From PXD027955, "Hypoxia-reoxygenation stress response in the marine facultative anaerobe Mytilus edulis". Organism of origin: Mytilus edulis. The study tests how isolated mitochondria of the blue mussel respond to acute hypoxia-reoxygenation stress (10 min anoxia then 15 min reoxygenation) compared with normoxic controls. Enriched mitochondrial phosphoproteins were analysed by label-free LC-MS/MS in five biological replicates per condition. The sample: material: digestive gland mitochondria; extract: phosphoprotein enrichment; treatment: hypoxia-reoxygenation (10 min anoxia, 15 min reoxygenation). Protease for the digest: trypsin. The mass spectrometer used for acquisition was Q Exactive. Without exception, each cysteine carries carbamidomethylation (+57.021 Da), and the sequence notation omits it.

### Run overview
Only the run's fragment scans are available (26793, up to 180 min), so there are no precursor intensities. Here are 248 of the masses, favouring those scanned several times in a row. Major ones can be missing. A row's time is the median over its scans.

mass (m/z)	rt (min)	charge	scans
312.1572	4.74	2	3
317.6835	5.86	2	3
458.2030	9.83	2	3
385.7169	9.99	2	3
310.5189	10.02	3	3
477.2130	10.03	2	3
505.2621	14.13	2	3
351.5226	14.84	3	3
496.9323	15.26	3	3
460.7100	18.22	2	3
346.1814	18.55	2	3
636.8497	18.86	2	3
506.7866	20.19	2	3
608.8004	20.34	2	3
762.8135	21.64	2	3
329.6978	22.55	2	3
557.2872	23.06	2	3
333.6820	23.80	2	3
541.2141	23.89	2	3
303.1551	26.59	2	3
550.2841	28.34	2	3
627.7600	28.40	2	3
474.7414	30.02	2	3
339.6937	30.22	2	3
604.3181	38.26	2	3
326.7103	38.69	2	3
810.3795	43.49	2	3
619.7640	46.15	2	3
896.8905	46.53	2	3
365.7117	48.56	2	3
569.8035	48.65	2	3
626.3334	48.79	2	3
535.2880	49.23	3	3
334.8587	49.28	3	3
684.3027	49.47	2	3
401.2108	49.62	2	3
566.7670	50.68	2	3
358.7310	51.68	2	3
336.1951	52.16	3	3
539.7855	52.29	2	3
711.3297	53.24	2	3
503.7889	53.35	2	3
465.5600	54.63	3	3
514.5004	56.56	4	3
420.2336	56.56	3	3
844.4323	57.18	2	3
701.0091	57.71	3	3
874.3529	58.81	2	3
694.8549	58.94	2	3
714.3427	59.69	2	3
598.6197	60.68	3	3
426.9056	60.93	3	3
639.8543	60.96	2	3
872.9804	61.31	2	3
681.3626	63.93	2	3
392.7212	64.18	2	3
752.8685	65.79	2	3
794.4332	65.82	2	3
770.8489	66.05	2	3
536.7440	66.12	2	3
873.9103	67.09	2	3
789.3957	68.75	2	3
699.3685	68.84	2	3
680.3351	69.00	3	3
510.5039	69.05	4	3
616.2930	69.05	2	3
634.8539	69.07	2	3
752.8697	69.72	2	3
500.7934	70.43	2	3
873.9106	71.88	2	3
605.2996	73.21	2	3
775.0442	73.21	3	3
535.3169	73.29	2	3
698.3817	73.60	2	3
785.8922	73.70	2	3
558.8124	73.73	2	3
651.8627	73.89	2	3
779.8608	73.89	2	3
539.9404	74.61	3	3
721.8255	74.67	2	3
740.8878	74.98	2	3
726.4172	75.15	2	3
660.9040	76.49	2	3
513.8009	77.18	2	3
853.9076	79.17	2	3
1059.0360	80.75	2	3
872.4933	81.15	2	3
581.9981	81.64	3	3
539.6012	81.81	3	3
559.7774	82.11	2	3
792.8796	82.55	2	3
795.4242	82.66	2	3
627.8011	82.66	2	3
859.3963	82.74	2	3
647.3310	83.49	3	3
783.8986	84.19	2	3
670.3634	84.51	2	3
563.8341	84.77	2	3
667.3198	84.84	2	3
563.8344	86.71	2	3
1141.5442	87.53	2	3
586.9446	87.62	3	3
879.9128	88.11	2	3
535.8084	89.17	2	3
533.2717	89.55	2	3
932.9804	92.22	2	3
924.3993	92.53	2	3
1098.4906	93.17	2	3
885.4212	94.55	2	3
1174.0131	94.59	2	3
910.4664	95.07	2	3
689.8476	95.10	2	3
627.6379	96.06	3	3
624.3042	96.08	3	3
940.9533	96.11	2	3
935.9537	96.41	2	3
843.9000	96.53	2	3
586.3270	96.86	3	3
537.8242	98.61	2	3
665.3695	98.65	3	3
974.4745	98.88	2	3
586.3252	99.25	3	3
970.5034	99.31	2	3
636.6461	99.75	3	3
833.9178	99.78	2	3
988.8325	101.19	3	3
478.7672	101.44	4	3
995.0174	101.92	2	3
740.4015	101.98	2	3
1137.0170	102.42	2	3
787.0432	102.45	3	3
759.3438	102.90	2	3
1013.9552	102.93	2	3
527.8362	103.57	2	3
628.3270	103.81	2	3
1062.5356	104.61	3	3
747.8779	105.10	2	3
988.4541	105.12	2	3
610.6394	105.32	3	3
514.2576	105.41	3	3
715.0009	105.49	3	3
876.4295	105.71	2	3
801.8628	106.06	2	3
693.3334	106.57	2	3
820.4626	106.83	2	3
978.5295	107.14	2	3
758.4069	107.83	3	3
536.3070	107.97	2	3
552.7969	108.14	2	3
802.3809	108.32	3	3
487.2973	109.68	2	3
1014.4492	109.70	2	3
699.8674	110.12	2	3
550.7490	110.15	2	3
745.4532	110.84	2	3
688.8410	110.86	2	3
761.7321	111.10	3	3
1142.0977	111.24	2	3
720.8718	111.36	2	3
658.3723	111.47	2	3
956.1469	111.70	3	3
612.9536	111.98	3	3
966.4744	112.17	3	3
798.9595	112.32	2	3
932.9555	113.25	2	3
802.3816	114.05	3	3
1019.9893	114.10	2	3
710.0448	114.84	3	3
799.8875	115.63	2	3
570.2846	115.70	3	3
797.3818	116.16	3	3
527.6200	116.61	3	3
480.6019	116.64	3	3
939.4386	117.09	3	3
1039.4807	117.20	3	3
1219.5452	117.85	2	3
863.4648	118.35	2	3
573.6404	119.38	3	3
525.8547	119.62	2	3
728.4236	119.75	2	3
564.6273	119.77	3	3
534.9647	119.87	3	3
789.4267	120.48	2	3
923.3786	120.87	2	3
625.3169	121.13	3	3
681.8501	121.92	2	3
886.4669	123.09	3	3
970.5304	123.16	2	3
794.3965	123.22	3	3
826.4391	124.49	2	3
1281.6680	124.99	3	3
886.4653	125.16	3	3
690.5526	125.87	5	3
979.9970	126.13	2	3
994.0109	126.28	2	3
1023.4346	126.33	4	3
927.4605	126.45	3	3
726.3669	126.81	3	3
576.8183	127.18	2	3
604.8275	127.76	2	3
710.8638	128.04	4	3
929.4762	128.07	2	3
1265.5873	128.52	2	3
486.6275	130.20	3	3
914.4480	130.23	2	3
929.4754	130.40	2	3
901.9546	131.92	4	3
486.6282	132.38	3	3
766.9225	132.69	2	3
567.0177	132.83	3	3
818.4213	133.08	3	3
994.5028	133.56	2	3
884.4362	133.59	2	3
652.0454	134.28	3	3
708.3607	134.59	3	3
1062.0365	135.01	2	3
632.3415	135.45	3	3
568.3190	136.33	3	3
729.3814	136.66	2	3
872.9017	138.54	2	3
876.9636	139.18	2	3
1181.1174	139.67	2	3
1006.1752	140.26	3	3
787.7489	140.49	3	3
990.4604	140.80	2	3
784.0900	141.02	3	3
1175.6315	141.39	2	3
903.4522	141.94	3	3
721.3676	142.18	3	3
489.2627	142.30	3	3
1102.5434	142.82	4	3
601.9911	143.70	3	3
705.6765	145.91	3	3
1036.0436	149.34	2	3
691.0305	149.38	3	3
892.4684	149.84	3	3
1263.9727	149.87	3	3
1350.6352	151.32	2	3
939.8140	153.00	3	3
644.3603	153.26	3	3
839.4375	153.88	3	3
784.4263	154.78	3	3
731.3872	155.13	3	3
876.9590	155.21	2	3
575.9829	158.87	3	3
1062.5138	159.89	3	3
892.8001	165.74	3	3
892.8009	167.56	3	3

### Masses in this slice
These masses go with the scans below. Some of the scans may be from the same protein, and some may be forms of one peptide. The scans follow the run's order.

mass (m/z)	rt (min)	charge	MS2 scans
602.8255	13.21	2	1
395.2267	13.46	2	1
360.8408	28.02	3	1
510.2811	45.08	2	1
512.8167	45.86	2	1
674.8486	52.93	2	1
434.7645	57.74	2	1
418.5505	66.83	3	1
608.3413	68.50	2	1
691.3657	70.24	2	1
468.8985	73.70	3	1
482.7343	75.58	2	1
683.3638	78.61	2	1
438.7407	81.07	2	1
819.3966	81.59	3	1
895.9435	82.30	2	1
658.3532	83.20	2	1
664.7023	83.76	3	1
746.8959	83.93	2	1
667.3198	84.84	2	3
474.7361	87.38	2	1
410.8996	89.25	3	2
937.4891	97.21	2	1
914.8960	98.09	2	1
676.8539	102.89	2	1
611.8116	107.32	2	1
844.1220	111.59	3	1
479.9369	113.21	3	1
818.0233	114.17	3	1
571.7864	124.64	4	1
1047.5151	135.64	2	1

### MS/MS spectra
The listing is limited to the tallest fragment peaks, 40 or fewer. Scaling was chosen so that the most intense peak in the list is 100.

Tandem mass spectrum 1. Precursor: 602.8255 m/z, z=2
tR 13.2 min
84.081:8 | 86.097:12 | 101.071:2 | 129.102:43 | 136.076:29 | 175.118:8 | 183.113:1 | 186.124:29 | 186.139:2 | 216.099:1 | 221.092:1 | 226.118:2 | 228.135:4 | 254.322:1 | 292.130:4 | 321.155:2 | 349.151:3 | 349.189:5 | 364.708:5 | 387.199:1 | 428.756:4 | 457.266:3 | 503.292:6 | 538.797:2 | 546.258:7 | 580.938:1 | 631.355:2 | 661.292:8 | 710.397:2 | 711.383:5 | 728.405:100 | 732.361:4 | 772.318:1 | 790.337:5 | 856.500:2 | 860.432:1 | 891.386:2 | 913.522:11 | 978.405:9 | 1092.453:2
Peak assignments:
175.118 y1
503.292 y5
631.355 y6
728.405 y7
364.708 y7++
856.500 y8
428.756 y8++
913.522 y9
457.266 y9++
538.797 y10++
292.130 b3
349.151 b4
860.432 b9
710.397 y7-H2O
711.383 y7-NH3
101.071 a2
321.155 a4
186.124 internal GK
221.092 internal YG
226.118 internal PQ
349.189 internal YGK
84.081 imm(K-NH3)
136.076 imm(Y)
Leading candidate: GAYGKPQGTVAR
Match probability: 99%
Other contenders: none close
From: RP-L10e (MEDL_14295, A0A8S3QUV2)

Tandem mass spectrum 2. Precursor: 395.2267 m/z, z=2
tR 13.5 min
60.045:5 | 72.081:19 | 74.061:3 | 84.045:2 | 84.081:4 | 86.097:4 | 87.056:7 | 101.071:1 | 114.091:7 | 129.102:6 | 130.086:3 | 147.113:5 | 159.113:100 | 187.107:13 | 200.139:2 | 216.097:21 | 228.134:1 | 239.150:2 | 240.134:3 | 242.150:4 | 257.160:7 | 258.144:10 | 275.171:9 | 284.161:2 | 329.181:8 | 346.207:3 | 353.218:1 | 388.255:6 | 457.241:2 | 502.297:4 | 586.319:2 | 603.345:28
Peak assignments:
147.113 y1
275.171 y2
388.255 y3
502.297 y4
603.345 y5
187.107 b2
129.102 y1-H2O
130.086 y1-NH3
257.160 y2-H2O
258.144 y2-NH3
586.319 y5-NH3
60.045 a1
159.113 a2
200.139 internal NI-CO
216.097 internal TN
228.134 internal NI
242.150 internal IQ
329.181 internal TNI
457.241 internal TNIQ
72.081 imm(V)
74.061 imm(T)
84.045 imm(Q-NH3)
84.081 imm(K-NH3)
86.097 imm(L/I)
87.056 imm(N)
101.071 imm(Q)
Leading candidate: SVTNIQK
Match probability: 99%
Other contenders: none close
From: F-ATPase gamma subunit (MEDL_4040, A0A8S3PYB2)

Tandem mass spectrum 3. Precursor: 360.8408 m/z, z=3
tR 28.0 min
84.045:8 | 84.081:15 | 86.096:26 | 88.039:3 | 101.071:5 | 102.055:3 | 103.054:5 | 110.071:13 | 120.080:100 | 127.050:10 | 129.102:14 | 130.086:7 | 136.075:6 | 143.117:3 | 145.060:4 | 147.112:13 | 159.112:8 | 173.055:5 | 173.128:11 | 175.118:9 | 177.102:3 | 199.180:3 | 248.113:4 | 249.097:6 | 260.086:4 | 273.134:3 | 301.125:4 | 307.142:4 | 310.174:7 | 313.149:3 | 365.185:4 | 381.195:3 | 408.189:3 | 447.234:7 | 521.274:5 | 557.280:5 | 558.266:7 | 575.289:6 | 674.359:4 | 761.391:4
Peak assignments:
147.112 y1
310.174 y2
447.234 y3
575.289 y4
674.359 y5
761.391 y6
381.195 y6++
129.102 y1-H2O
130.086 y1-NH3
557.280 y4-H2O
558.266 y4-NH3
177.102 a2
145.060 internal GD-CO
173.055 internal GD
260.086 internal GDS
273.134 internal HY-CO
301.125 internal HY
84.045 imm(Q-NH3)
84.081 imm(K-NH3)
88.039 imm(D)
101.071 imm(Q)
110.071 imm(H)
120.080 imm(F)
136.075 imm(Y)
Leading candidate: FGDSVQHYK
Match probability: 99%
Other contenders: none close
From: GRB2 (MEDL_57883, A0A8S3UXG3)

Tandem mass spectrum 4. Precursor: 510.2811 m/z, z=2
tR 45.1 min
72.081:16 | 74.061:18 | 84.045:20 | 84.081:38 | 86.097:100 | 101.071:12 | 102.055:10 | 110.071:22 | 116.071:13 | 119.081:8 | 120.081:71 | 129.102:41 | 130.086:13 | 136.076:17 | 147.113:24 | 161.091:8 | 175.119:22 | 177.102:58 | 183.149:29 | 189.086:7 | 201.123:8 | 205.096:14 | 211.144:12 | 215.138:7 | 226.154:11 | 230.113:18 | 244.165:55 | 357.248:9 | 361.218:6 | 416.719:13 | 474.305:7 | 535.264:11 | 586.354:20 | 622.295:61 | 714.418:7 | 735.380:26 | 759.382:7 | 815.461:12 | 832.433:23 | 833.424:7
Peak assignments:
147.113 y1
244.165 y2
357.248 y3
586.354 y5
714.418 y6
815.461 y7
205.096 b2
129.102 y1-H2O
130.086 y1-NH3
226.154 y2-H2O
177.102 a2
183.149 internal LP-CO
211.144 internal LP
230.113 internal TQ
74.061 imm(T)
84.045 imm(Q-NH3)
84.081 imm(K-NH3)
86.097 imm(L/I)
101.071 imm(Q)
120.081 imm(F)
Leading candidate: GFTQTQLPK
Match probability: 99%
Other contenders: none close
From: Coactosin-like protein (MEDL_36084, A0A8S3SND5)

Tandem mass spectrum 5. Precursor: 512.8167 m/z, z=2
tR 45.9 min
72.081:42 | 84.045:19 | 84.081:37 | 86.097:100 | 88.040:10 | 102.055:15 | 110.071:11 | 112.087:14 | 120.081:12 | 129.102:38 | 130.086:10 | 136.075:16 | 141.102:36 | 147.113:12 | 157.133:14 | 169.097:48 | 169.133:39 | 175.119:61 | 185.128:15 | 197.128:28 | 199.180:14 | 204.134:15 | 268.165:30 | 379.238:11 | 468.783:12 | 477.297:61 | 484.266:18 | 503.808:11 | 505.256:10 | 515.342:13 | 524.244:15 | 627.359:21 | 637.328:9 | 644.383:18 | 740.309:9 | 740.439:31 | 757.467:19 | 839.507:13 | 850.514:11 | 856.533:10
Peak assignments:
175.119 y1
515.342 y4
644.383 y5
757.467 y6
379.238 y6++
856.533 y7
477.297 y8++
169.097 b2
268.165 b3
850.514 b8
627.359 y5-NH3
740.439 y6-NH3
839.507 y7-NH3
468.783 y8-NH3++
141.102 a2
503.808 p-H2O++
157.133 internal AL-CO
169.133 internal PV-CO
185.128 internal AL
197.128 internal PV
72.081 imm(V)
84.045 imm(E-H2O)
86.097 imm(L/I)
102.055 imm(E)
112.087 imm(R-NH3)
Leading candidate: APVIEALRR
Match probability: 99%
Other contenders: none close
From: RP-L10e (MEDL_14295, A0A8S3QUV2)

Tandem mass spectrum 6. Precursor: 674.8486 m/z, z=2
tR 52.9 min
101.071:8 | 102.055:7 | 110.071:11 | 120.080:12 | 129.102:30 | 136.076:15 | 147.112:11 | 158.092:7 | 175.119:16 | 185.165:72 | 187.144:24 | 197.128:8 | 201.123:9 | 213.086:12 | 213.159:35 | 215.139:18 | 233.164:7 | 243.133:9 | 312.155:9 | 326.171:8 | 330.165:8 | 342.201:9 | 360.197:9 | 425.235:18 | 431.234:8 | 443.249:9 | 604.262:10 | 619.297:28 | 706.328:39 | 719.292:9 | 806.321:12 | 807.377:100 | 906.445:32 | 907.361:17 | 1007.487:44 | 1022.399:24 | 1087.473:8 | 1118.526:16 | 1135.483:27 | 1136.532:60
Peak assignments:
175.119 y1
431.234 y3
619.297 y5
706.328 y6
807.377 y7
906.445 y8
1007.487 y9
1136.532 y10
213.159 b2
342.201 b3
443.249 b4
158.092 y1-NH3
1118.526 y10-H2O
425.235 b4-H2O
185.165 a2
201.123 internal TV
215.139 internal IE-CO
243.133 internal IE
312.155 internal ETV-H2O
330.165 internal ETV
101.071 imm(Q)
102.055 imm(E)
Leading candidate: VIETVTSGMQQR
Match probability: 99%
Other contenders: none close
From: Coactosin-like protein (MEDL_36084, A0A8S3SND5)

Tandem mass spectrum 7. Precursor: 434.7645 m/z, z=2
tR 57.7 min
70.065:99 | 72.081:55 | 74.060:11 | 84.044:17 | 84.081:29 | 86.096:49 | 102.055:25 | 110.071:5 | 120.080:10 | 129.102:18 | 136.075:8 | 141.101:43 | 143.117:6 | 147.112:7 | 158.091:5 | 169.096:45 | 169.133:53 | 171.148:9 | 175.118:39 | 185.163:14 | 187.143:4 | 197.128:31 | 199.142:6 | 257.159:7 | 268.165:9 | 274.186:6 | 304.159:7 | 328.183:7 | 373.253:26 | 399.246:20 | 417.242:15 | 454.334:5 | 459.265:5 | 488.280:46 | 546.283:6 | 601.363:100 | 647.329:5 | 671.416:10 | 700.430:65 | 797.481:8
Compared with scan 5, the neutral mass is about 156.10 Da lighter. Shared peaks include scan 5's b2, b3 and y1. Shifted by that mass, divided by the ion's charge: that scan's y5 to 488.280 (y4 here), y6 to 601.363 (y5 here), y7 to 700.430 (y6 here), y8++ to 399.246 (y7++ here).
Peak assignments:
175.118 y1
488.280 y4
601.363 y5
700.430 y6
797.481 y7
399.246 y7++
169.096 b2
268.165 b3
158.091 y1-NH3
141.101 a2
169.133 internal PV-CO
197.128 internal PV
70.065 imm(P)
72.081 imm(V)
84.044 imm(E-H2O)
86.096 imm(L/I)
102.055 imm(E)
Leading candidate: APVIEALR
Match probability: 98%
Other contenders: none close
From: RP-L10e (MEDL_14295, A0A8S3QUV2)

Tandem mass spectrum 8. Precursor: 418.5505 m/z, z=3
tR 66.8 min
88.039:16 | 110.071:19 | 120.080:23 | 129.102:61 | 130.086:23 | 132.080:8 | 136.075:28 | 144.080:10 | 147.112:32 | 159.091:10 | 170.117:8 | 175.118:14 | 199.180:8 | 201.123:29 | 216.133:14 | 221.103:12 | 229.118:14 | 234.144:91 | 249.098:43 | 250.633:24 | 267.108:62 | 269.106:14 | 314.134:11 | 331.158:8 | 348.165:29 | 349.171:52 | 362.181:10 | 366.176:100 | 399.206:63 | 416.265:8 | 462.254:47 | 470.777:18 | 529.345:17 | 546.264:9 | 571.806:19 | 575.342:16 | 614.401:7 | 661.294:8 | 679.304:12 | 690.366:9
Peak assignments:
147.112 y1
234.144 y2
349.171 y3
462.254 y4
575.342 y5
690.366 y6
267.108 b2
366.176 b3
679.304 b6
129.102 y1-H2O
130.086 y1-NH3
216.133 y2-H2O
331.158 y3-H2O
249.098 b2-H2O
348.165 b3-H2O
546.264 b5-H2O
661.294 b6-H2O
201.123 internal DL-CO
229.118 internal DL
314.134 internal PTD
88.039 imm(D)
110.071 imm(H)
Leading candidate: EHVPTDLLDSK
Match probability: 99%
Other contenders: none close
From: TROVE2 (MEDL_31790, A0A8S3SBJ0)

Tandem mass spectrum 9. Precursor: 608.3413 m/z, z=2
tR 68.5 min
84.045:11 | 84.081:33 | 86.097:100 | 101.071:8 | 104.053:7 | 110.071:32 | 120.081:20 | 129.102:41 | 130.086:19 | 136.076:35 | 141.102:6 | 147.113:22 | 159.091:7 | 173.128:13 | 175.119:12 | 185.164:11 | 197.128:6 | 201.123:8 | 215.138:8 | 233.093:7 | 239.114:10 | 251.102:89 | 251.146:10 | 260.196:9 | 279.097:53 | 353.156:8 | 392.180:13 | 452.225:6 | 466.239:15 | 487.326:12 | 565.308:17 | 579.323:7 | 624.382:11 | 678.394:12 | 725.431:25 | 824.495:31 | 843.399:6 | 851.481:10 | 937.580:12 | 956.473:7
Peak assignments:
147.113 y1
260.196 y2
487.326 y4
624.382 y5
725.431 y6
824.495 y7
937.580 y8
279.097 b2
392.180 b3
843.399 b7
956.473 b8
129.102 y1-H2O
130.086 y1-NH3
251.102 a2
173.128 internal VT-CO
201.123 internal VT
239.114 internal TH
353.156 internal THN
452.225 internal VTHN
466.239 internal THNL
84.081 imm(K-NH3)
86.097 imm(L/I)
110.071 imm(H)
136.076 imm(Y)
Leading candidate: DYIVTHNLIK
Match probability: 99%
Other contenders: none close
From: beta-glucosidase (MEDL_24477, A0A8S3RN05)

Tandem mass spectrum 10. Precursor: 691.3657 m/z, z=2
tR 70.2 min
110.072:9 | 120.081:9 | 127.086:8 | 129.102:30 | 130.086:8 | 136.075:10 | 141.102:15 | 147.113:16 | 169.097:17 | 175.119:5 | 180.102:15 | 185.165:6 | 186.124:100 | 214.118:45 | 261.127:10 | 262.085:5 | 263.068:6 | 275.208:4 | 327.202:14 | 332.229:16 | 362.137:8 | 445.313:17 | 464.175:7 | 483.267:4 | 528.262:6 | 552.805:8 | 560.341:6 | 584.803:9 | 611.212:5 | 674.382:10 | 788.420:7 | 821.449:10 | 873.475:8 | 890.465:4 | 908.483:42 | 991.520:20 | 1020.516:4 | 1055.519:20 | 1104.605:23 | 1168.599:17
Peak assignments:
147.113 y1
275.208 y2
332.229 y3
445.313 y4
560.341 y5
674.382 y6
821.449 y7
908.483 y8
1055.519 y9
528.262 y9++
1168.599 y10
584.803 y10++
214.118 b2
327.202 b3
129.102 y1-H2O
130.086 y1-NH3
890.465 y8-H2O
991.520 y9-CH4SO
1104.605 y10-CH4SO
552.805 y10-CH4SO++
186.124 a2
261.127 internal LM[Oxidation]
464.175 internal SFND
120.081 imm(F)
Leading candidate: NVLM[Oxidation]SFNDIGKK
Match probability: 90%
Other contenders: none close
From: F-ATPase gamma subunit (MEDL_4040, A0A8S3PYB2)

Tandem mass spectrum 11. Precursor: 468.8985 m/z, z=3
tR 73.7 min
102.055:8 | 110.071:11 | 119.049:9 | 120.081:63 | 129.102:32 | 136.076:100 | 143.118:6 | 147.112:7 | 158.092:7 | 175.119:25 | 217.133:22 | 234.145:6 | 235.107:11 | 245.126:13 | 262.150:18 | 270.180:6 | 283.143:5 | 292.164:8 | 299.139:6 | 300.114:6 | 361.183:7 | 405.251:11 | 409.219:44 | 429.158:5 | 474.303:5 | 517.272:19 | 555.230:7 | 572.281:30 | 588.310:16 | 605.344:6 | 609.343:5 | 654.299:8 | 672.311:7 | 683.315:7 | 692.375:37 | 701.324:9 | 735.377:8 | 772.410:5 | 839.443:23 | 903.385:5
Peak assignments:
175.119 y1
262.150 y2
409.219 y3
572.281 y4
701.324 y5
903.385 y7
292.164 b2
405.251 b3
158.092 y1-NH3
245.126 y2-NH3
683.315 y5-H2O
235.107 internal FS
429.158 internal PSDE
102.055 imm(E)
120.081 imm(F)
136.076 imm(Y)
Leading candidate: YKLPSDEYFSR
Match probability: 99%
Other contenders: none close
From: Transporter (MEDL_17286, A0A8S3R227)

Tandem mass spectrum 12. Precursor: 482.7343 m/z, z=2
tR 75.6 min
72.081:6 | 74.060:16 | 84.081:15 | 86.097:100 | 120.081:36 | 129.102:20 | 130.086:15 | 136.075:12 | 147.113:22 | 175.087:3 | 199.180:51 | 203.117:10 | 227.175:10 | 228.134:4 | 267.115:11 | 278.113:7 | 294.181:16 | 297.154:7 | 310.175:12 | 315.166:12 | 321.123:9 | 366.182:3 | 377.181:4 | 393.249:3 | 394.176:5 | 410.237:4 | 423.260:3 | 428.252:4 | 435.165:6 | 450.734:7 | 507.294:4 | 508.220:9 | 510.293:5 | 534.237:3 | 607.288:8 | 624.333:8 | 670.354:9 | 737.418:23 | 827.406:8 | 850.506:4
Peak assignments:
147.113 y1
294.181 y2
393.249 y3
507.294 y4
670.354 y5
129.102 y1-H2O
130.086 y1-NH3
394.176 b3-CH4SO
508.220 b4-CH4SO
607.288 b5-CH4SO
267.115 a2
450.734 p-CH4SO++
377.181 internal YNV
72.081 imm(V)
84.081 imm(K-NH3)
120.081 imm(F)
136.075 imm(Y)
Leading candidate: M[Oxidation]FYNVFK
Match probability: 99%
Other contenders: none close
From: F-ATPase gamma subunit (MEDL_4040, A0A8S3PYB2)
Another precursor seems to contribute: LIINSLYK/2 at m/z 482.30, with b2 227.175, y2 310.175, y3 423.260, y4 510.293, y5 624.333, y6 737.418, y7 850.506

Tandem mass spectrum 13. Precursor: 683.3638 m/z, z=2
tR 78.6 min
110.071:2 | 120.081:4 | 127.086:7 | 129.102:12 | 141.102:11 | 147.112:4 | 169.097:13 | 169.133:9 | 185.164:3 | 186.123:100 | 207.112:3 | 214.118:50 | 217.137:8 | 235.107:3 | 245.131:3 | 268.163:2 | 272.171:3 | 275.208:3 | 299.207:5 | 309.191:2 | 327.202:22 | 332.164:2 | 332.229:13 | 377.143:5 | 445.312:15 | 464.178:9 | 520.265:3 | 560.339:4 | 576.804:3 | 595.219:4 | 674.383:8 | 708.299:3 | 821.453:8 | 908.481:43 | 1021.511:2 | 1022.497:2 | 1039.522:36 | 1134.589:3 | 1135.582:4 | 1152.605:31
Compared with scan 10, the neutral mass is about 16.00 Da lighter. Recurring here: that scan's y1, y2, y3, y4, y5, y6, y7 and y8. Moved by the same mass, divided by the ion's charge: that scan's y9 to 1039.522, y9++ to 520.265, y10 to 1152.605, y10++ to 576.804.
Peak assignments:
147.112 y1
275.208 y2
332.229 y3
445.312 y4
560.339 y5
674.383 y6
821.453 y7
908.481 y8
1039.522 y9
520.265 y9++
1152.605 y10
576.804 y10++
214.118 b2
327.202 b3
129.102 y1-H2O
1021.511 y9-H2O
1022.497 y9-NH3
1134.589 y10-H2O
1135.582 y10-NH3
309.191 b3-H2O
186.123 a2
299.207 a3
207.112 internal SF-CO
217.137 internal LM-CO
235.107 internal SF
245.131 internal LM
332.164 internal LMS
377.143 internal FND
464.178 internal SFND
120.081 imm(F)
Leading candidate: NVLMSFNDIGKK
Match probability: 99%
Other contenders: none close
From: F-ATPase gamma subunit (MEDL_4040, A0A8S3PYB2)

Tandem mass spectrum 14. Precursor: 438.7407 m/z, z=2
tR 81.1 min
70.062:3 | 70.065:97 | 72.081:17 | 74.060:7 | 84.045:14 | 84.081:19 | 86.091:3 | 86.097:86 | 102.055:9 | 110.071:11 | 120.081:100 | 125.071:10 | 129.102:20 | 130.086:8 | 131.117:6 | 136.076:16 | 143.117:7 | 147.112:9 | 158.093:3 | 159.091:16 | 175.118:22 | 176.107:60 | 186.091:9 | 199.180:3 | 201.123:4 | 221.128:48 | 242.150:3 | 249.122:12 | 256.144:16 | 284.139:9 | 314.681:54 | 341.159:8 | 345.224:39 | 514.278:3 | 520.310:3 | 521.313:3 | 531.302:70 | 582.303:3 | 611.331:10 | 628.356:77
Peak assignments:
175.118 y1
345.224 y3
531.302 y4
628.356 y5
314.681 y5++
249.122 b2
158.093 y1-NH3
514.278 y4-NH3
611.331 y5-NH3
221.128 a2
256.144 internal PW-CO
284.139 internal PW
341.159 internal PWG
70.065 imm(P)
74.060 imm(T)
86.097 imm(L/I)
120.081 imm(F)
159.091 imm(W)
Leading candidate: FTPWGLR
Match probability: 95%
Other contenders: none close
From: beta-glucosidase (MEDL_24477, A0A8S3RN05)

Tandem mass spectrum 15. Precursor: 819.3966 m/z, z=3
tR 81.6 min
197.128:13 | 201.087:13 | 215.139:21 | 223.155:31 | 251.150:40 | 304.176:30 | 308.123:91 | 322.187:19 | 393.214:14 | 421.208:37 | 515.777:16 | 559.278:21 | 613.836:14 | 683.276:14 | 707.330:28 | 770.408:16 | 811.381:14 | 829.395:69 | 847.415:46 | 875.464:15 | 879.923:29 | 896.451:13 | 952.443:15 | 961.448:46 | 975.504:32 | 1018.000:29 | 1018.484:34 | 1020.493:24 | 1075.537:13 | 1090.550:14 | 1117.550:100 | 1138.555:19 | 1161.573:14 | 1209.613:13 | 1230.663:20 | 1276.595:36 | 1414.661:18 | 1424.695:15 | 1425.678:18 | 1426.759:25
Peak assignments:
847.415 y8
975.504 y9
1090.550 y10
1161.573 y11
1276.595 y12
707.330 y13++
829.395 y15++
879.923 y16++
961.448 y17++
1018.000 y18++
308.123 b3
421.208 b4
952.443 y17-H2O++
393.214 a4
683.276 internal PFHDAD
Leading candidate: SGYLIYTPFHDADKPETNTGTK as its M+1 isotope
Match probability: 99%
Other contenders: none close
From: Presenilin (MEDL_37426, A0A8S3STJ9)

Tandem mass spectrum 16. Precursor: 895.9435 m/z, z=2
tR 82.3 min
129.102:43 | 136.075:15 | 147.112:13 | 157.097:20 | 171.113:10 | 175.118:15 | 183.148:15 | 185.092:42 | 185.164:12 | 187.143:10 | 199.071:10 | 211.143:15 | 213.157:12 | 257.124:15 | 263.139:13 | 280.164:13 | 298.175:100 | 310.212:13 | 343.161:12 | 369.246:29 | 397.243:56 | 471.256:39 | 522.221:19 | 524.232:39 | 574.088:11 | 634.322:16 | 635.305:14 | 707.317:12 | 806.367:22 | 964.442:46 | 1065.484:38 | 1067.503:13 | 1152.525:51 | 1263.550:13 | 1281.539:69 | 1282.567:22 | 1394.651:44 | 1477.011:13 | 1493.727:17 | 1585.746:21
Peak assignments:
147.112 y1
522.221 y4
635.305 y5
806.367 y7
964.442 y9
1065.484 y10
1152.525 y11
1394.651 y13
1493.727 y14
185.092 b2
298.175 b3
397.243 b4
129.102 y1-H2O
1263.550 y12-H2O
280.164 b3-H2O
157.097 a2
369.246 a4
183.148 internal PI-CO
185.164 internal IV-CO
211.143 internal PI
213.157 internal IV
310.212 internal PIV
343.161 internal NID
Leading candidate: SPIVLESTGTGNIDEMK
Match probability: 99%
Other contenders: none close
From: Coactosin-like protein (MEDL_36084, A0A8S3SND5)

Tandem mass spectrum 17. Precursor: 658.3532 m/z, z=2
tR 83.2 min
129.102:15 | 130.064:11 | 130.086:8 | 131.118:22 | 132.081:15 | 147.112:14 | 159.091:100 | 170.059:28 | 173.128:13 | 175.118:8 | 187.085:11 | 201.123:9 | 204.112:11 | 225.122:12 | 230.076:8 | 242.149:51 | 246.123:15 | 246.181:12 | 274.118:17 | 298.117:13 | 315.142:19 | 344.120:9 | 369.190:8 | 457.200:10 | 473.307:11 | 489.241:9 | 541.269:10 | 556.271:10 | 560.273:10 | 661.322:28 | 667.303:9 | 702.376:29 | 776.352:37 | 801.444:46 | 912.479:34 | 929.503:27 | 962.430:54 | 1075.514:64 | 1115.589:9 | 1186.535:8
Peak assignments:
147.112 y1
246.181 y2
473.307 y4
702.376 y6
801.444 y7
929.503 y8
1115.589 y9
201.123 b2
129.102 y1-H2O
130.086 y1-NH3
912.479 y8-NH3
369.190 b3-H2O
173.128 a2
344.120 internal NDN
457.200 internal QVND
159.091 imm(W)
Leading candidate: LSWQVNDNIVK
Match probability: 99%
Other contenders: none close
From: TROVE2 (MEDL_31790, A0A8S3SBJ0)
Another precursor seems to contribute: LQLWDTAGQER/2 at m/z 658.83, with y1 175.118, b2 242.149, y4 489.241, y6 661.322, y7 776.352, y8 962.430, y9 1075.514

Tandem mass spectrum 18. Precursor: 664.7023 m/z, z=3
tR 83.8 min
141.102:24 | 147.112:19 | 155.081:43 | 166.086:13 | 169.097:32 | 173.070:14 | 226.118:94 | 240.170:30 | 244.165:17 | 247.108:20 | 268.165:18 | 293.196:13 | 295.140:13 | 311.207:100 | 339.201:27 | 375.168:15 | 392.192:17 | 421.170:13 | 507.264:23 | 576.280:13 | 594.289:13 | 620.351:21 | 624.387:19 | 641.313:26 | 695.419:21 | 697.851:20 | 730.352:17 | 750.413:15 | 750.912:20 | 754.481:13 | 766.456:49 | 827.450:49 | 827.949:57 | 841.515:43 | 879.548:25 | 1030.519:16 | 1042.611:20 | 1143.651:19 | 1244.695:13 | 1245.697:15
Peak assignments:
147.112 y1
244.165 y4++
624.387 y5
695.419 y6
766.456 y7
879.548 y8
1042.611 y9
1143.651 y10
1244.695 y11
750.413 y14++
827.450 y16++
169.097 b2
226.118 b3
339.201 b4
141.102 a2
311.207 a4
155.081 internal PG
268.165 internal PGI
750.912 y14++ isotope
827.949 y16++ isotope
1245.697 y11 isotope
Leading candidate: APGIPGPGTTTYIAAHNLIK
Match probability: 99%
Other contenders: none close
From: beta-glucosidase (MEDL_24477, A0A8S3RN05)

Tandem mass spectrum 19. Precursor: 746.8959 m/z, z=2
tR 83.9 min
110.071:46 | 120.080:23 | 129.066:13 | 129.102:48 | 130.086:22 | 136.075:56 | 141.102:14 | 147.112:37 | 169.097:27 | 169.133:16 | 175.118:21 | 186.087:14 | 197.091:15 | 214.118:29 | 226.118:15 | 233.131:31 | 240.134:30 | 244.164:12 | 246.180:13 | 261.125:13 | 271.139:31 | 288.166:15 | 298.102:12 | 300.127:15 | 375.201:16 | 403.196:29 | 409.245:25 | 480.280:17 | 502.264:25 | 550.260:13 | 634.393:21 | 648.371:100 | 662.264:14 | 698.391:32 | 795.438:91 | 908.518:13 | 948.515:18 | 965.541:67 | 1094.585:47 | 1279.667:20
Peak assignments:
147.112 y1
246.180 y2
409.245 y3
480.280 y4
648.371 y6
795.438 y7
908.518 y8
965.541 y9
1094.585 y10
1279.667 y12
214.118 b2
271.139 b3
129.102 y1-H2O
130.086 y1-NH3
948.515 y9-NH3
197.091 b2-NH3
141.102 internal PA-CO
169.097 internal PA
186.087 internal GQ
240.134 internal PAA
300.127 internal NGQ
403.196 internal PAAY
502.264 internal PAAYV
120.080 imm(F)
136.075 imm(Y)
Leading candidate: VNGQEGIFPAAYVK
Match probability: 99%
Other contenders: none close
From: GRB2 (MEDL_57883, A0A8S3UXG3)

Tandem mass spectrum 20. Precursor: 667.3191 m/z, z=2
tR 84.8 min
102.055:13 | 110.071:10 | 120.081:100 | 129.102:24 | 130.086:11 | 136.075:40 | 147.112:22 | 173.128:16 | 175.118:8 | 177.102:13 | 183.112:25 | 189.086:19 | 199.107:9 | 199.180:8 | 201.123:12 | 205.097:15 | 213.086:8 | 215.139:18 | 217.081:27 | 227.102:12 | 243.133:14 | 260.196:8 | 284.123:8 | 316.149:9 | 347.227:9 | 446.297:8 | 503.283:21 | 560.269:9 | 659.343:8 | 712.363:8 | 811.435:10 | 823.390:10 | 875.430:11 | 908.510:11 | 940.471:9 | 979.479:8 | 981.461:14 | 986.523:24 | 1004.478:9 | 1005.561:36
Peak assignments: none
Leading candidate: none found

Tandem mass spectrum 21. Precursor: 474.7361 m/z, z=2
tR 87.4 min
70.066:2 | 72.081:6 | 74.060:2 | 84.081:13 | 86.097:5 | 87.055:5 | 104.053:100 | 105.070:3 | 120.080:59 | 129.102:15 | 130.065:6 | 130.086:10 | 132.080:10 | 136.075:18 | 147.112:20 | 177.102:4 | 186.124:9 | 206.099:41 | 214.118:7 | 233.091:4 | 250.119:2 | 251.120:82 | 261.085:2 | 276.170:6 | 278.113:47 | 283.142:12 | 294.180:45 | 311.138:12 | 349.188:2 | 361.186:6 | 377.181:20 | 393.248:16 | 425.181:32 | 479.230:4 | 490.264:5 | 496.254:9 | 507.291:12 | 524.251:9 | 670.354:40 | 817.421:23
Relative to scan 12, the neutral mass is about 16.00 Da lighter. Recurring here: scan 12's y1, y2, y3, y4 and y5.
Peak assignments:
147.112 y1
294.180 y2
393.248 y3
507.291 y4
670.354 y5
817.421 y6
129.102 y1-H2O
130.086 y1-NH3
276.170 y2-H2O
490.264 y4-NH3
251.120 a2
186.124 internal NV-CO
214.118 internal NV
250.119 internal YN-CO
278.113 internal YN
283.142 internal FY-CO
311.138 internal FY
361.186 internal NVF
377.181 internal YNV
425.181 internal FYN
524.251 internal FYNV
72.081 imm(V)
84.081 imm(K-NH3)
87.055 imm(N)
104.053 imm(M)
120.080 imm(F)
136.075 imm(Y)
Leading candidate: MFYNVFK
Match probability: 99%
Other contenders: none close
From: F-ATPase gamma subunit (MEDL_4040, A0A8S3PYB2)

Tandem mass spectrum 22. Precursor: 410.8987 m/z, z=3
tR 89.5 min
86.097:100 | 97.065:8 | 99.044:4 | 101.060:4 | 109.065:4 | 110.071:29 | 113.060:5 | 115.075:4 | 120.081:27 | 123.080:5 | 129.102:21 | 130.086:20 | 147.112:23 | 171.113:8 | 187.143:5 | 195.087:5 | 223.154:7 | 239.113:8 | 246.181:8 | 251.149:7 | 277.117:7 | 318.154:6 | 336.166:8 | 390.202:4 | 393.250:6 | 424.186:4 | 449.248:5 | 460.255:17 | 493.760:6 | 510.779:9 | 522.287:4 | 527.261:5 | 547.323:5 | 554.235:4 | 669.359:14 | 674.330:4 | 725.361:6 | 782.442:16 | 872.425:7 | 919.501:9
Peak assignments:
147.112 y1
246.181 y2
393.250 y3
522.287 y4
669.359 y5
782.442 y6
919.501 y7
460.255 y7++
510.779 y8++
449.248 b4
129.102 y1-H2O
130.086 y1-NH3
223.154 internal HL-CO
239.113 internal TH
251.149 internal HL
277.117 internal FE
318.154 internal PTH-H2O
336.166 internal PTH
390.202 internal LFE
424.186 internal FEF
527.261 internal HLFE
725.361 internal PTHLFE
86.097 imm(L/I)
110.071 imm(H)
120.081 imm(F)
Leading candidate: IPTHLFEFVK
Match probability: 90%
Other contenders: none close
From: TROVE2 (MEDL_31790, A0A8S3SBJ0)

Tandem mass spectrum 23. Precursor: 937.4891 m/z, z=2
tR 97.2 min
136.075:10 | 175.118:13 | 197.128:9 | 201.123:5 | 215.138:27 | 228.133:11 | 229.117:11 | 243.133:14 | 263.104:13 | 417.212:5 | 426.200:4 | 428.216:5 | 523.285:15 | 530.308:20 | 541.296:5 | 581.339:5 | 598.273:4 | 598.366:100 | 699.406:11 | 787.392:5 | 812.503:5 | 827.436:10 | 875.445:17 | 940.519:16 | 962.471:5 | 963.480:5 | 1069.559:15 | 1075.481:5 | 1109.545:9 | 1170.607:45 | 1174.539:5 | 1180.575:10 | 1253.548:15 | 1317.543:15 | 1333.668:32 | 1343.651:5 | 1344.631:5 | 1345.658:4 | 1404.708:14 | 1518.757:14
Peak assignments:
175.118 y1
598.366 y5
827.436 y7
940.519 y8
1069.559 y9
1170.607 y10
1333.668 y11
1404.708 y12
1518.757 y13
243.133 b2
541.296 b5
581.339 y5-NH3
523.285 b5-H2O
787.392 b7-H2O
215.138 a2
197.128 internal PV
228.133 internal IN
426.200 internal NDPV
136.075 imm(Y)
Leading candidate: EIINAYTELNDPVVQR
Match probability: 99%
Other contenders: none close
From: Lysine--tRNA ligase (MEDL_31504, A0A8S3SBV5)

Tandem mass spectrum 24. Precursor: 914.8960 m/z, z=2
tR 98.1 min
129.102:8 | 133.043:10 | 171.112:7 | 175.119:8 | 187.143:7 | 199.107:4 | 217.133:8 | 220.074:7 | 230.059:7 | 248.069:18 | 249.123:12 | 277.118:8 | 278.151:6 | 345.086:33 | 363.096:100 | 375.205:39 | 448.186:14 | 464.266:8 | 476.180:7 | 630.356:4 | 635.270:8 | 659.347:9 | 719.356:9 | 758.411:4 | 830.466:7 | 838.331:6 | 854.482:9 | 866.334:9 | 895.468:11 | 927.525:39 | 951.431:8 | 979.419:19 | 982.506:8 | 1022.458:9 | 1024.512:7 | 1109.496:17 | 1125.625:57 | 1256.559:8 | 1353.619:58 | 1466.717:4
Peak assignments:
278.151 y2
375.205 y3
719.356 y6
1022.458 y9
1109.496 y10
1256.559 y11
1353.619 y12
1466.717 y13
248.069 b2
363.096 b3
476.180 b4
129.102 y1-H2O
230.059 b2-H2O
345.086 b3-H2O
133.043 a1
220.074 a2
448.186 a4
635.270 internal PFSSTD
Leading candidate: CSDLPFSSTDCALPMK
Match probability: 99%
Other contenders: none close
From: TROVE2 (MEDL_31790, A0A8S3SBJ0)

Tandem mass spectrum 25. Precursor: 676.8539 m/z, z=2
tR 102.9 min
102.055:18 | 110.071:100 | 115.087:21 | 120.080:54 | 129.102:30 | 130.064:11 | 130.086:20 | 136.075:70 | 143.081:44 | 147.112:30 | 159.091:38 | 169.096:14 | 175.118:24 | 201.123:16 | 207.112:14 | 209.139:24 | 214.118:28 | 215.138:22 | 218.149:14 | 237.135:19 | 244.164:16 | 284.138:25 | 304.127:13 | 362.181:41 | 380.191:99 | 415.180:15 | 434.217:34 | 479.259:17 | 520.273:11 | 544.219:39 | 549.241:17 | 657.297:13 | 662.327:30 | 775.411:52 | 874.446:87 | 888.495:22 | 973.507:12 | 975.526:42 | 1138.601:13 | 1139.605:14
Peak assignments:
175.118 y1
434.217 y3
549.241 y4
662.327 y5
775.411 y6
888.495 y7
975.526 y8
143.081 b2
214.118 b3
479.259 y8-H2O++
115.087 a2
136.075 imm(Y)
Leading candidate: AAAYSILLDVCR as its M+1 isotope
Match probability: 99%
Other contenders: none close
From: TROVE2 (MEDL_31790, A0A8S3SBJ0)

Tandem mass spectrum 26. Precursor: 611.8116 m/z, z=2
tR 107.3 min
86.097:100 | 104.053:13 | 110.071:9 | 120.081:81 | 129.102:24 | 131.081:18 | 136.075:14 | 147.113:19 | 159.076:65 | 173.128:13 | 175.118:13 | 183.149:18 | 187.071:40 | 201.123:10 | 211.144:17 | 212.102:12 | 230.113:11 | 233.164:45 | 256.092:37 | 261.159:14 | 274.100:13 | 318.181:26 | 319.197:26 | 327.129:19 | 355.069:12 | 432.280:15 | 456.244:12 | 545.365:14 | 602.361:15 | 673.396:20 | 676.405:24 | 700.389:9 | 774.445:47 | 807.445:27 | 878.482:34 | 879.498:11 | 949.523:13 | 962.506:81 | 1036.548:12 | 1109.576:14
Peak assignments:
147.113 y1
319.197 y3
432.280 y4
545.365 y5
676.405 y6
807.445 y7
878.482 y8
949.523 y9
1036.548 y10
187.071 b2
274.100 b3
129.102 y1-H2O
201.123 y2-NH3
256.092 b3-H2O
327.129 b4-H2O
159.076 a2
212.102 internal ASA-H2O
230.113 internal ASA
86.097 imm(L/I)
104.053 imm(M)
Leading candidate: DASAAMMLLTAK
Match probability: 99%
Other contenders: none close
From: TROVE2 (MEDL_31790, A0A8S3SBJ0)
Another precursor seems to contribute: LFGMTALNLSR/2 at m/z 611.83, with y1 175.118, b2 261.159, b3 318.181, y5 602.361, y6 673.396, y7 774.445, y9 962.506, y10 1109.576

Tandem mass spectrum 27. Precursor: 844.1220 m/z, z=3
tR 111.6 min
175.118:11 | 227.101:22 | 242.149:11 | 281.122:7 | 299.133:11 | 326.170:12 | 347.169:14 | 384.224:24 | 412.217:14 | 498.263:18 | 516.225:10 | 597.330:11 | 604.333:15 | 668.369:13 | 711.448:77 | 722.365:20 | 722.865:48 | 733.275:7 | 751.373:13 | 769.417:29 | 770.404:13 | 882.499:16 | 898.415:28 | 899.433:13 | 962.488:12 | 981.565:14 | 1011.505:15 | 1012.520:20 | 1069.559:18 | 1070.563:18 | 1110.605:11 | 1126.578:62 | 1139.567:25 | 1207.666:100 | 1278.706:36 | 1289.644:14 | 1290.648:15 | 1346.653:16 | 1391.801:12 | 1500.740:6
Peak assignments:
498.263 y4
597.330 y5
668.369 y6
769.417 y7
882.499 y8
981.565 y9
1110.605 y10
1207.666 y11
604.333 y11++
1278.706 y12
1391.801 y13
299.133 b4
412.217 b5
898.415 b11
1011.505 b12
1139.567 b13
326.170 y6-NH3++
281.122 b4-H2O
751.373 b10-H2O
384.224 a5
227.101 internal PE
242.149 internal IQ
Leading candidate: SGPGIATGGAEIQIAPEVLTAVHDVK
Match probability: 99%
Other contenders: none close
From: Coactosin-like protein (MEDL_36084, A0A8S3SND5)

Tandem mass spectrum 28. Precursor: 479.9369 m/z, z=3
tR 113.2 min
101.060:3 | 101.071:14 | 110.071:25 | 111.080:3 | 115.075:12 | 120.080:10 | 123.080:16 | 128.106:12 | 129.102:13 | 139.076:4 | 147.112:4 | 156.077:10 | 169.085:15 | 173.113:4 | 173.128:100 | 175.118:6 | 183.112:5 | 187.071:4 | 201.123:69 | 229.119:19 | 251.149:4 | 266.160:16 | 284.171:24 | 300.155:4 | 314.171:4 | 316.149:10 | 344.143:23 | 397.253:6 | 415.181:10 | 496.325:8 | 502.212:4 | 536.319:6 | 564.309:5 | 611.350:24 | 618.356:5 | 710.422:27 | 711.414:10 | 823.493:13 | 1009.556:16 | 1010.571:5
Peak assignments:
147.112 y1
284.171 y2
397.253 y3
496.325 y4
611.350 y5
710.422 y6
823.493 y7
1009.556 y9
201.123 b2
316.149 b3
129.102 y1-H2O
266.160 y2-H2O
183.112 b2-H2O
173.128 a2
187.071 internal DA
229.119 internal DI
251.149 internal IH
300.155 internal IDA
314.171 internal VDV
344.143 internal DID
415.181 internal DIDA
110.071 imm(H)
Leading candidate: TVDIDAIVDVIHK
Match probability: 99%
Other contenders: none close
From: PLD3_4 (MEDL_45614, A0A8S3TNL2)

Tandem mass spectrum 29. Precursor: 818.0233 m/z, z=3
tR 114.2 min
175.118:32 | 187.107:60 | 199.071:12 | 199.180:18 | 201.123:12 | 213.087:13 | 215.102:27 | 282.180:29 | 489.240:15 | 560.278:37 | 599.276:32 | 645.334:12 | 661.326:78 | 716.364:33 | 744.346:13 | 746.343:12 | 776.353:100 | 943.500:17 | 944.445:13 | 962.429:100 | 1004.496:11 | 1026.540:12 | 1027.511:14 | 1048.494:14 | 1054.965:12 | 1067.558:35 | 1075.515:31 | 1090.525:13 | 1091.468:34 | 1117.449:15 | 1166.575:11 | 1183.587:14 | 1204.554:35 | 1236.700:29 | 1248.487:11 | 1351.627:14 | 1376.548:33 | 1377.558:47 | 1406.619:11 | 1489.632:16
Peak assignments:
175.118 y1
489.240 y4
560.278 y5
661.326 y6
776.353 y7
962.429 y8
1075.515 y9
215.102 b2
1117.449 b10
1248.487 b11
1376.548 b12
1489.632 b13
187.107 a2
1377.558 b12 isotope
Leading candidate: DVEADGEHYTMQIWDTAGQER as its M+1 isotope
Match probability: 98%
Other contenders: none close
From: small monomeric GTPase (MEDL_65875, A0A8S3VE28)

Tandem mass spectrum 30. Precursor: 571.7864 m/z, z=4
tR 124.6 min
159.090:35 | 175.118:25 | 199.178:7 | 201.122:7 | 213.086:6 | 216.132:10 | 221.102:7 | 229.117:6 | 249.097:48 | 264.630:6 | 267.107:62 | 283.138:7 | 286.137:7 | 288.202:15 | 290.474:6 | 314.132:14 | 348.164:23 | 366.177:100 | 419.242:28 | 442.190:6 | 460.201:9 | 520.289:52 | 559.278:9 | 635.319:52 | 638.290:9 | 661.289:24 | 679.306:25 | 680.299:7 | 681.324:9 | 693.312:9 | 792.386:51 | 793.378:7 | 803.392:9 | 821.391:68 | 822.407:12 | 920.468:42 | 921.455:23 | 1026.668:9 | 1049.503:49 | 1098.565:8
Compared with scan 8, this peptide measures about 1030.49 Da heavier. Recurring here: that scan's b2, b3 and b6.
Peak assignments:
175.118 y1
288.202 y2
419.242 y3
520.289 y4
635.319 y5
821.391 y6
920.468 y7
1049.503 y8
267.107 b2
366.177 b3
679.306 b6
792.386 b7
803.392 y6-H2O
681.324 y11-H2O++
249.097 b2-H2O
348.164 b3-H2O
661.289 b6-H2O
201.122 internal DL-CO
216.132 internal SK
229.117 internal DL
314.132 internal PTD
460.201 internal DSKE
159.090 imm(W)
Leading candidate: EHVPTDLLDSKEVWDTMLR
Match probability: 99%
Other contenders: none close
From: TROVE2 (MEDL_31790, A0A8S3SBJ0)

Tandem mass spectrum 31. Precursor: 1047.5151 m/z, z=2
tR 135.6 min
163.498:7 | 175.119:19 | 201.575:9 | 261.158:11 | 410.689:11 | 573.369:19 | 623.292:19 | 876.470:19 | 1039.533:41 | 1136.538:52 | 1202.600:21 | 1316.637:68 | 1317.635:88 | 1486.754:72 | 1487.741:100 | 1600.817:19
Peak assignments:
175.119 y1
573.369 y5
876.470 y8
1039.533 y9
1202.600 y10
1316.637 y11
1486.754 y13
261.158 internal FL
1317.635 y11 isotope
Leading candidate: GSSDFLGINYYTSDIATLR as its M+1 isotope
Match probability: 85%
Other contenders: GSSDFLGIN[Deamidated]YYTSDIATLR (confidence 5%)
Deamidation and a 13C precursor both add about 1 Da.
From: beta-glucosidase (MEDL_24477, A0A8S3RN05)

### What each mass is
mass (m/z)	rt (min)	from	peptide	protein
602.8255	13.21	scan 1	GAYGKPQGTVAR	RP-L10e (A0A8S3QUV2)
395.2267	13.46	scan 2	SVTNIQK	F-ATPase gamma subunit (A0A8S3PYB2)
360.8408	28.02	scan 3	FGDSVQHYK	GRB2 (A0A8S3UXG3)
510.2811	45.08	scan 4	GFTQTQLPK	Coactosin-like protein (A0A8S3SND5)
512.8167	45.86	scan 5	APVIEALRR	RP-L10e (A0A8S3QUV2)
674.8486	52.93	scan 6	VIETVTSGMQQR	Coactosin-like protein (A0A8S3SND5)
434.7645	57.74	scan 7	APVIEALR	RP-L10e (A0A8S3QUV2)
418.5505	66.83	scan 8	EHVPTDLLDSK	TROVE2 (A0A8S3SBJ0)
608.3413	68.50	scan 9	DYIVTHNLIK	beta-glucosidase (A0A8S3RN05)
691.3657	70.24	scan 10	NVLM[Oxidation]SFNDIGKK	F-ATPase gamma subunit (A0A8S3PYB2)
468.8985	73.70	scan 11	YKLPSDEYFSR	Transporter (A0A8S3R227)
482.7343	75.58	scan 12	M[Oxidation]FYNVFK	F-ATPase gamma subunit (A0A8S3PYB2)
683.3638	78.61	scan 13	NVLMSFNDIGKK	F-ATPase gamma subunit (A0A8S3PYB2)
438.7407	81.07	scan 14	FTPWGLR	beta-glucosidase (A0A8S3RN05)
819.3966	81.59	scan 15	SGYLIYTPFHDADKPETNTGTK as its M+1 isotope	Presenilin (A0A8S3STJ9)
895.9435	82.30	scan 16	SPIVLESTGTGNIDEMK	Coactosin-like protein (A0A8S3SND5)
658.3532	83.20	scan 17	LSWQVNDNIVK	TROVE2 (A0A8S3SBJ0)
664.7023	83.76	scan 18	APGIPGPGTTTYIAAHNLIK	beta-glucosidase (A0A8S3RN05)
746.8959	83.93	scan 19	VNGQEGIFPAAYVK	GRB2 (A0A8S3UXG3)
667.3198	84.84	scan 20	unknown	-
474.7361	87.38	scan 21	MFYNVFK	F-ATPase gamma subunit (A0A8S3PYB2)
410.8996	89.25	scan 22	IPTHLFEFVK	TROVE2 (A0A8S3SBJ0)
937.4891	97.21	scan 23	EIINAYTELNDPVVQR	Lysine--tRNA ligase (A0A8S3SBV5)
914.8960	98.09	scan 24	CSDLPFSSTDCALPMK	TROVE2 (A0A8S3SBJ0)
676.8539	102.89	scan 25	AAAYSILLDVCR as its M+1 isotope	TROVE2 (A0A8S3SBJ0)
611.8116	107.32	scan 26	DASAAMMLLTAK	TROVE2 (A0A8S3SBJ0)
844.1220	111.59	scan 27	SGPGIATGGAEIQIAPEVLTAVHDVK	Coactosin-like protein (A0A8S3SND5)
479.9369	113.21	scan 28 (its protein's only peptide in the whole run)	TVDIDAIVDVIHK	PLD3_4 (A0A8S3TNL2) (rests on one peptide)
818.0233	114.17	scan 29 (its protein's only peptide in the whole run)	DVEADGEHYTMQIWDTAGQER as its M+1 isotope	small monomeric GTPase (A0A8S3VE28) (rests on one peptide)
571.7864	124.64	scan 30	EHVPTDLLDSKEVWDTMLR	TROVE2 (A0A8S3SBJ0)
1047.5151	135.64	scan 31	GSSDFLGINYYTSDIATLR as its M+1 isotope	beta-glucosidase (A0A8S3RN05)

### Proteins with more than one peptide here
- Scans 1, 5 and 7: 3 peptides of RP-L10e (MEDL_14295, A0A8S3QUV2). These scans cover residues 117-128 and 146-154 of its 213 residues.
- Scans 2, 10, 12, 13 and 21: 3 peptides of F-ATPase gamma subunit (MEDL_4040, A0A8S3PYB2). These scans cover residues 30-36, 124-135 and 161-167 of its 273 residues.
- Scans 3 and 19: 2 peptides of GRB2 (MEDL_57883, A0A8S3UXG3). These scans cover residues 107-115 and 203-216 of its 218 residues.
- Scans 4, 6, 16 and 27: 4 peptides of Coactosin-like protein (MEDL_36084, A0A8S3SND5). These scans cover residues 145-165, 172-197 and 217-233 of its 1191 residues.
- Scans 8, 17, 22, 24, 25, 26 and 30: 7 peptides of TROVE2 (MEDL_31790, A0A8S3SBJ0). These scans cover residues 127-148, 274-292, 359-369, 413-424 and 456-471 of its 640 residues.
- Scans 9, 14, 18 and 31: 4 peptides of beta-glucosidase (MEDL_24477, A0A8S3RN05). These scans cover residues 660-669, 769-787, 832-838 and 1146-1165 of its 1336 residues.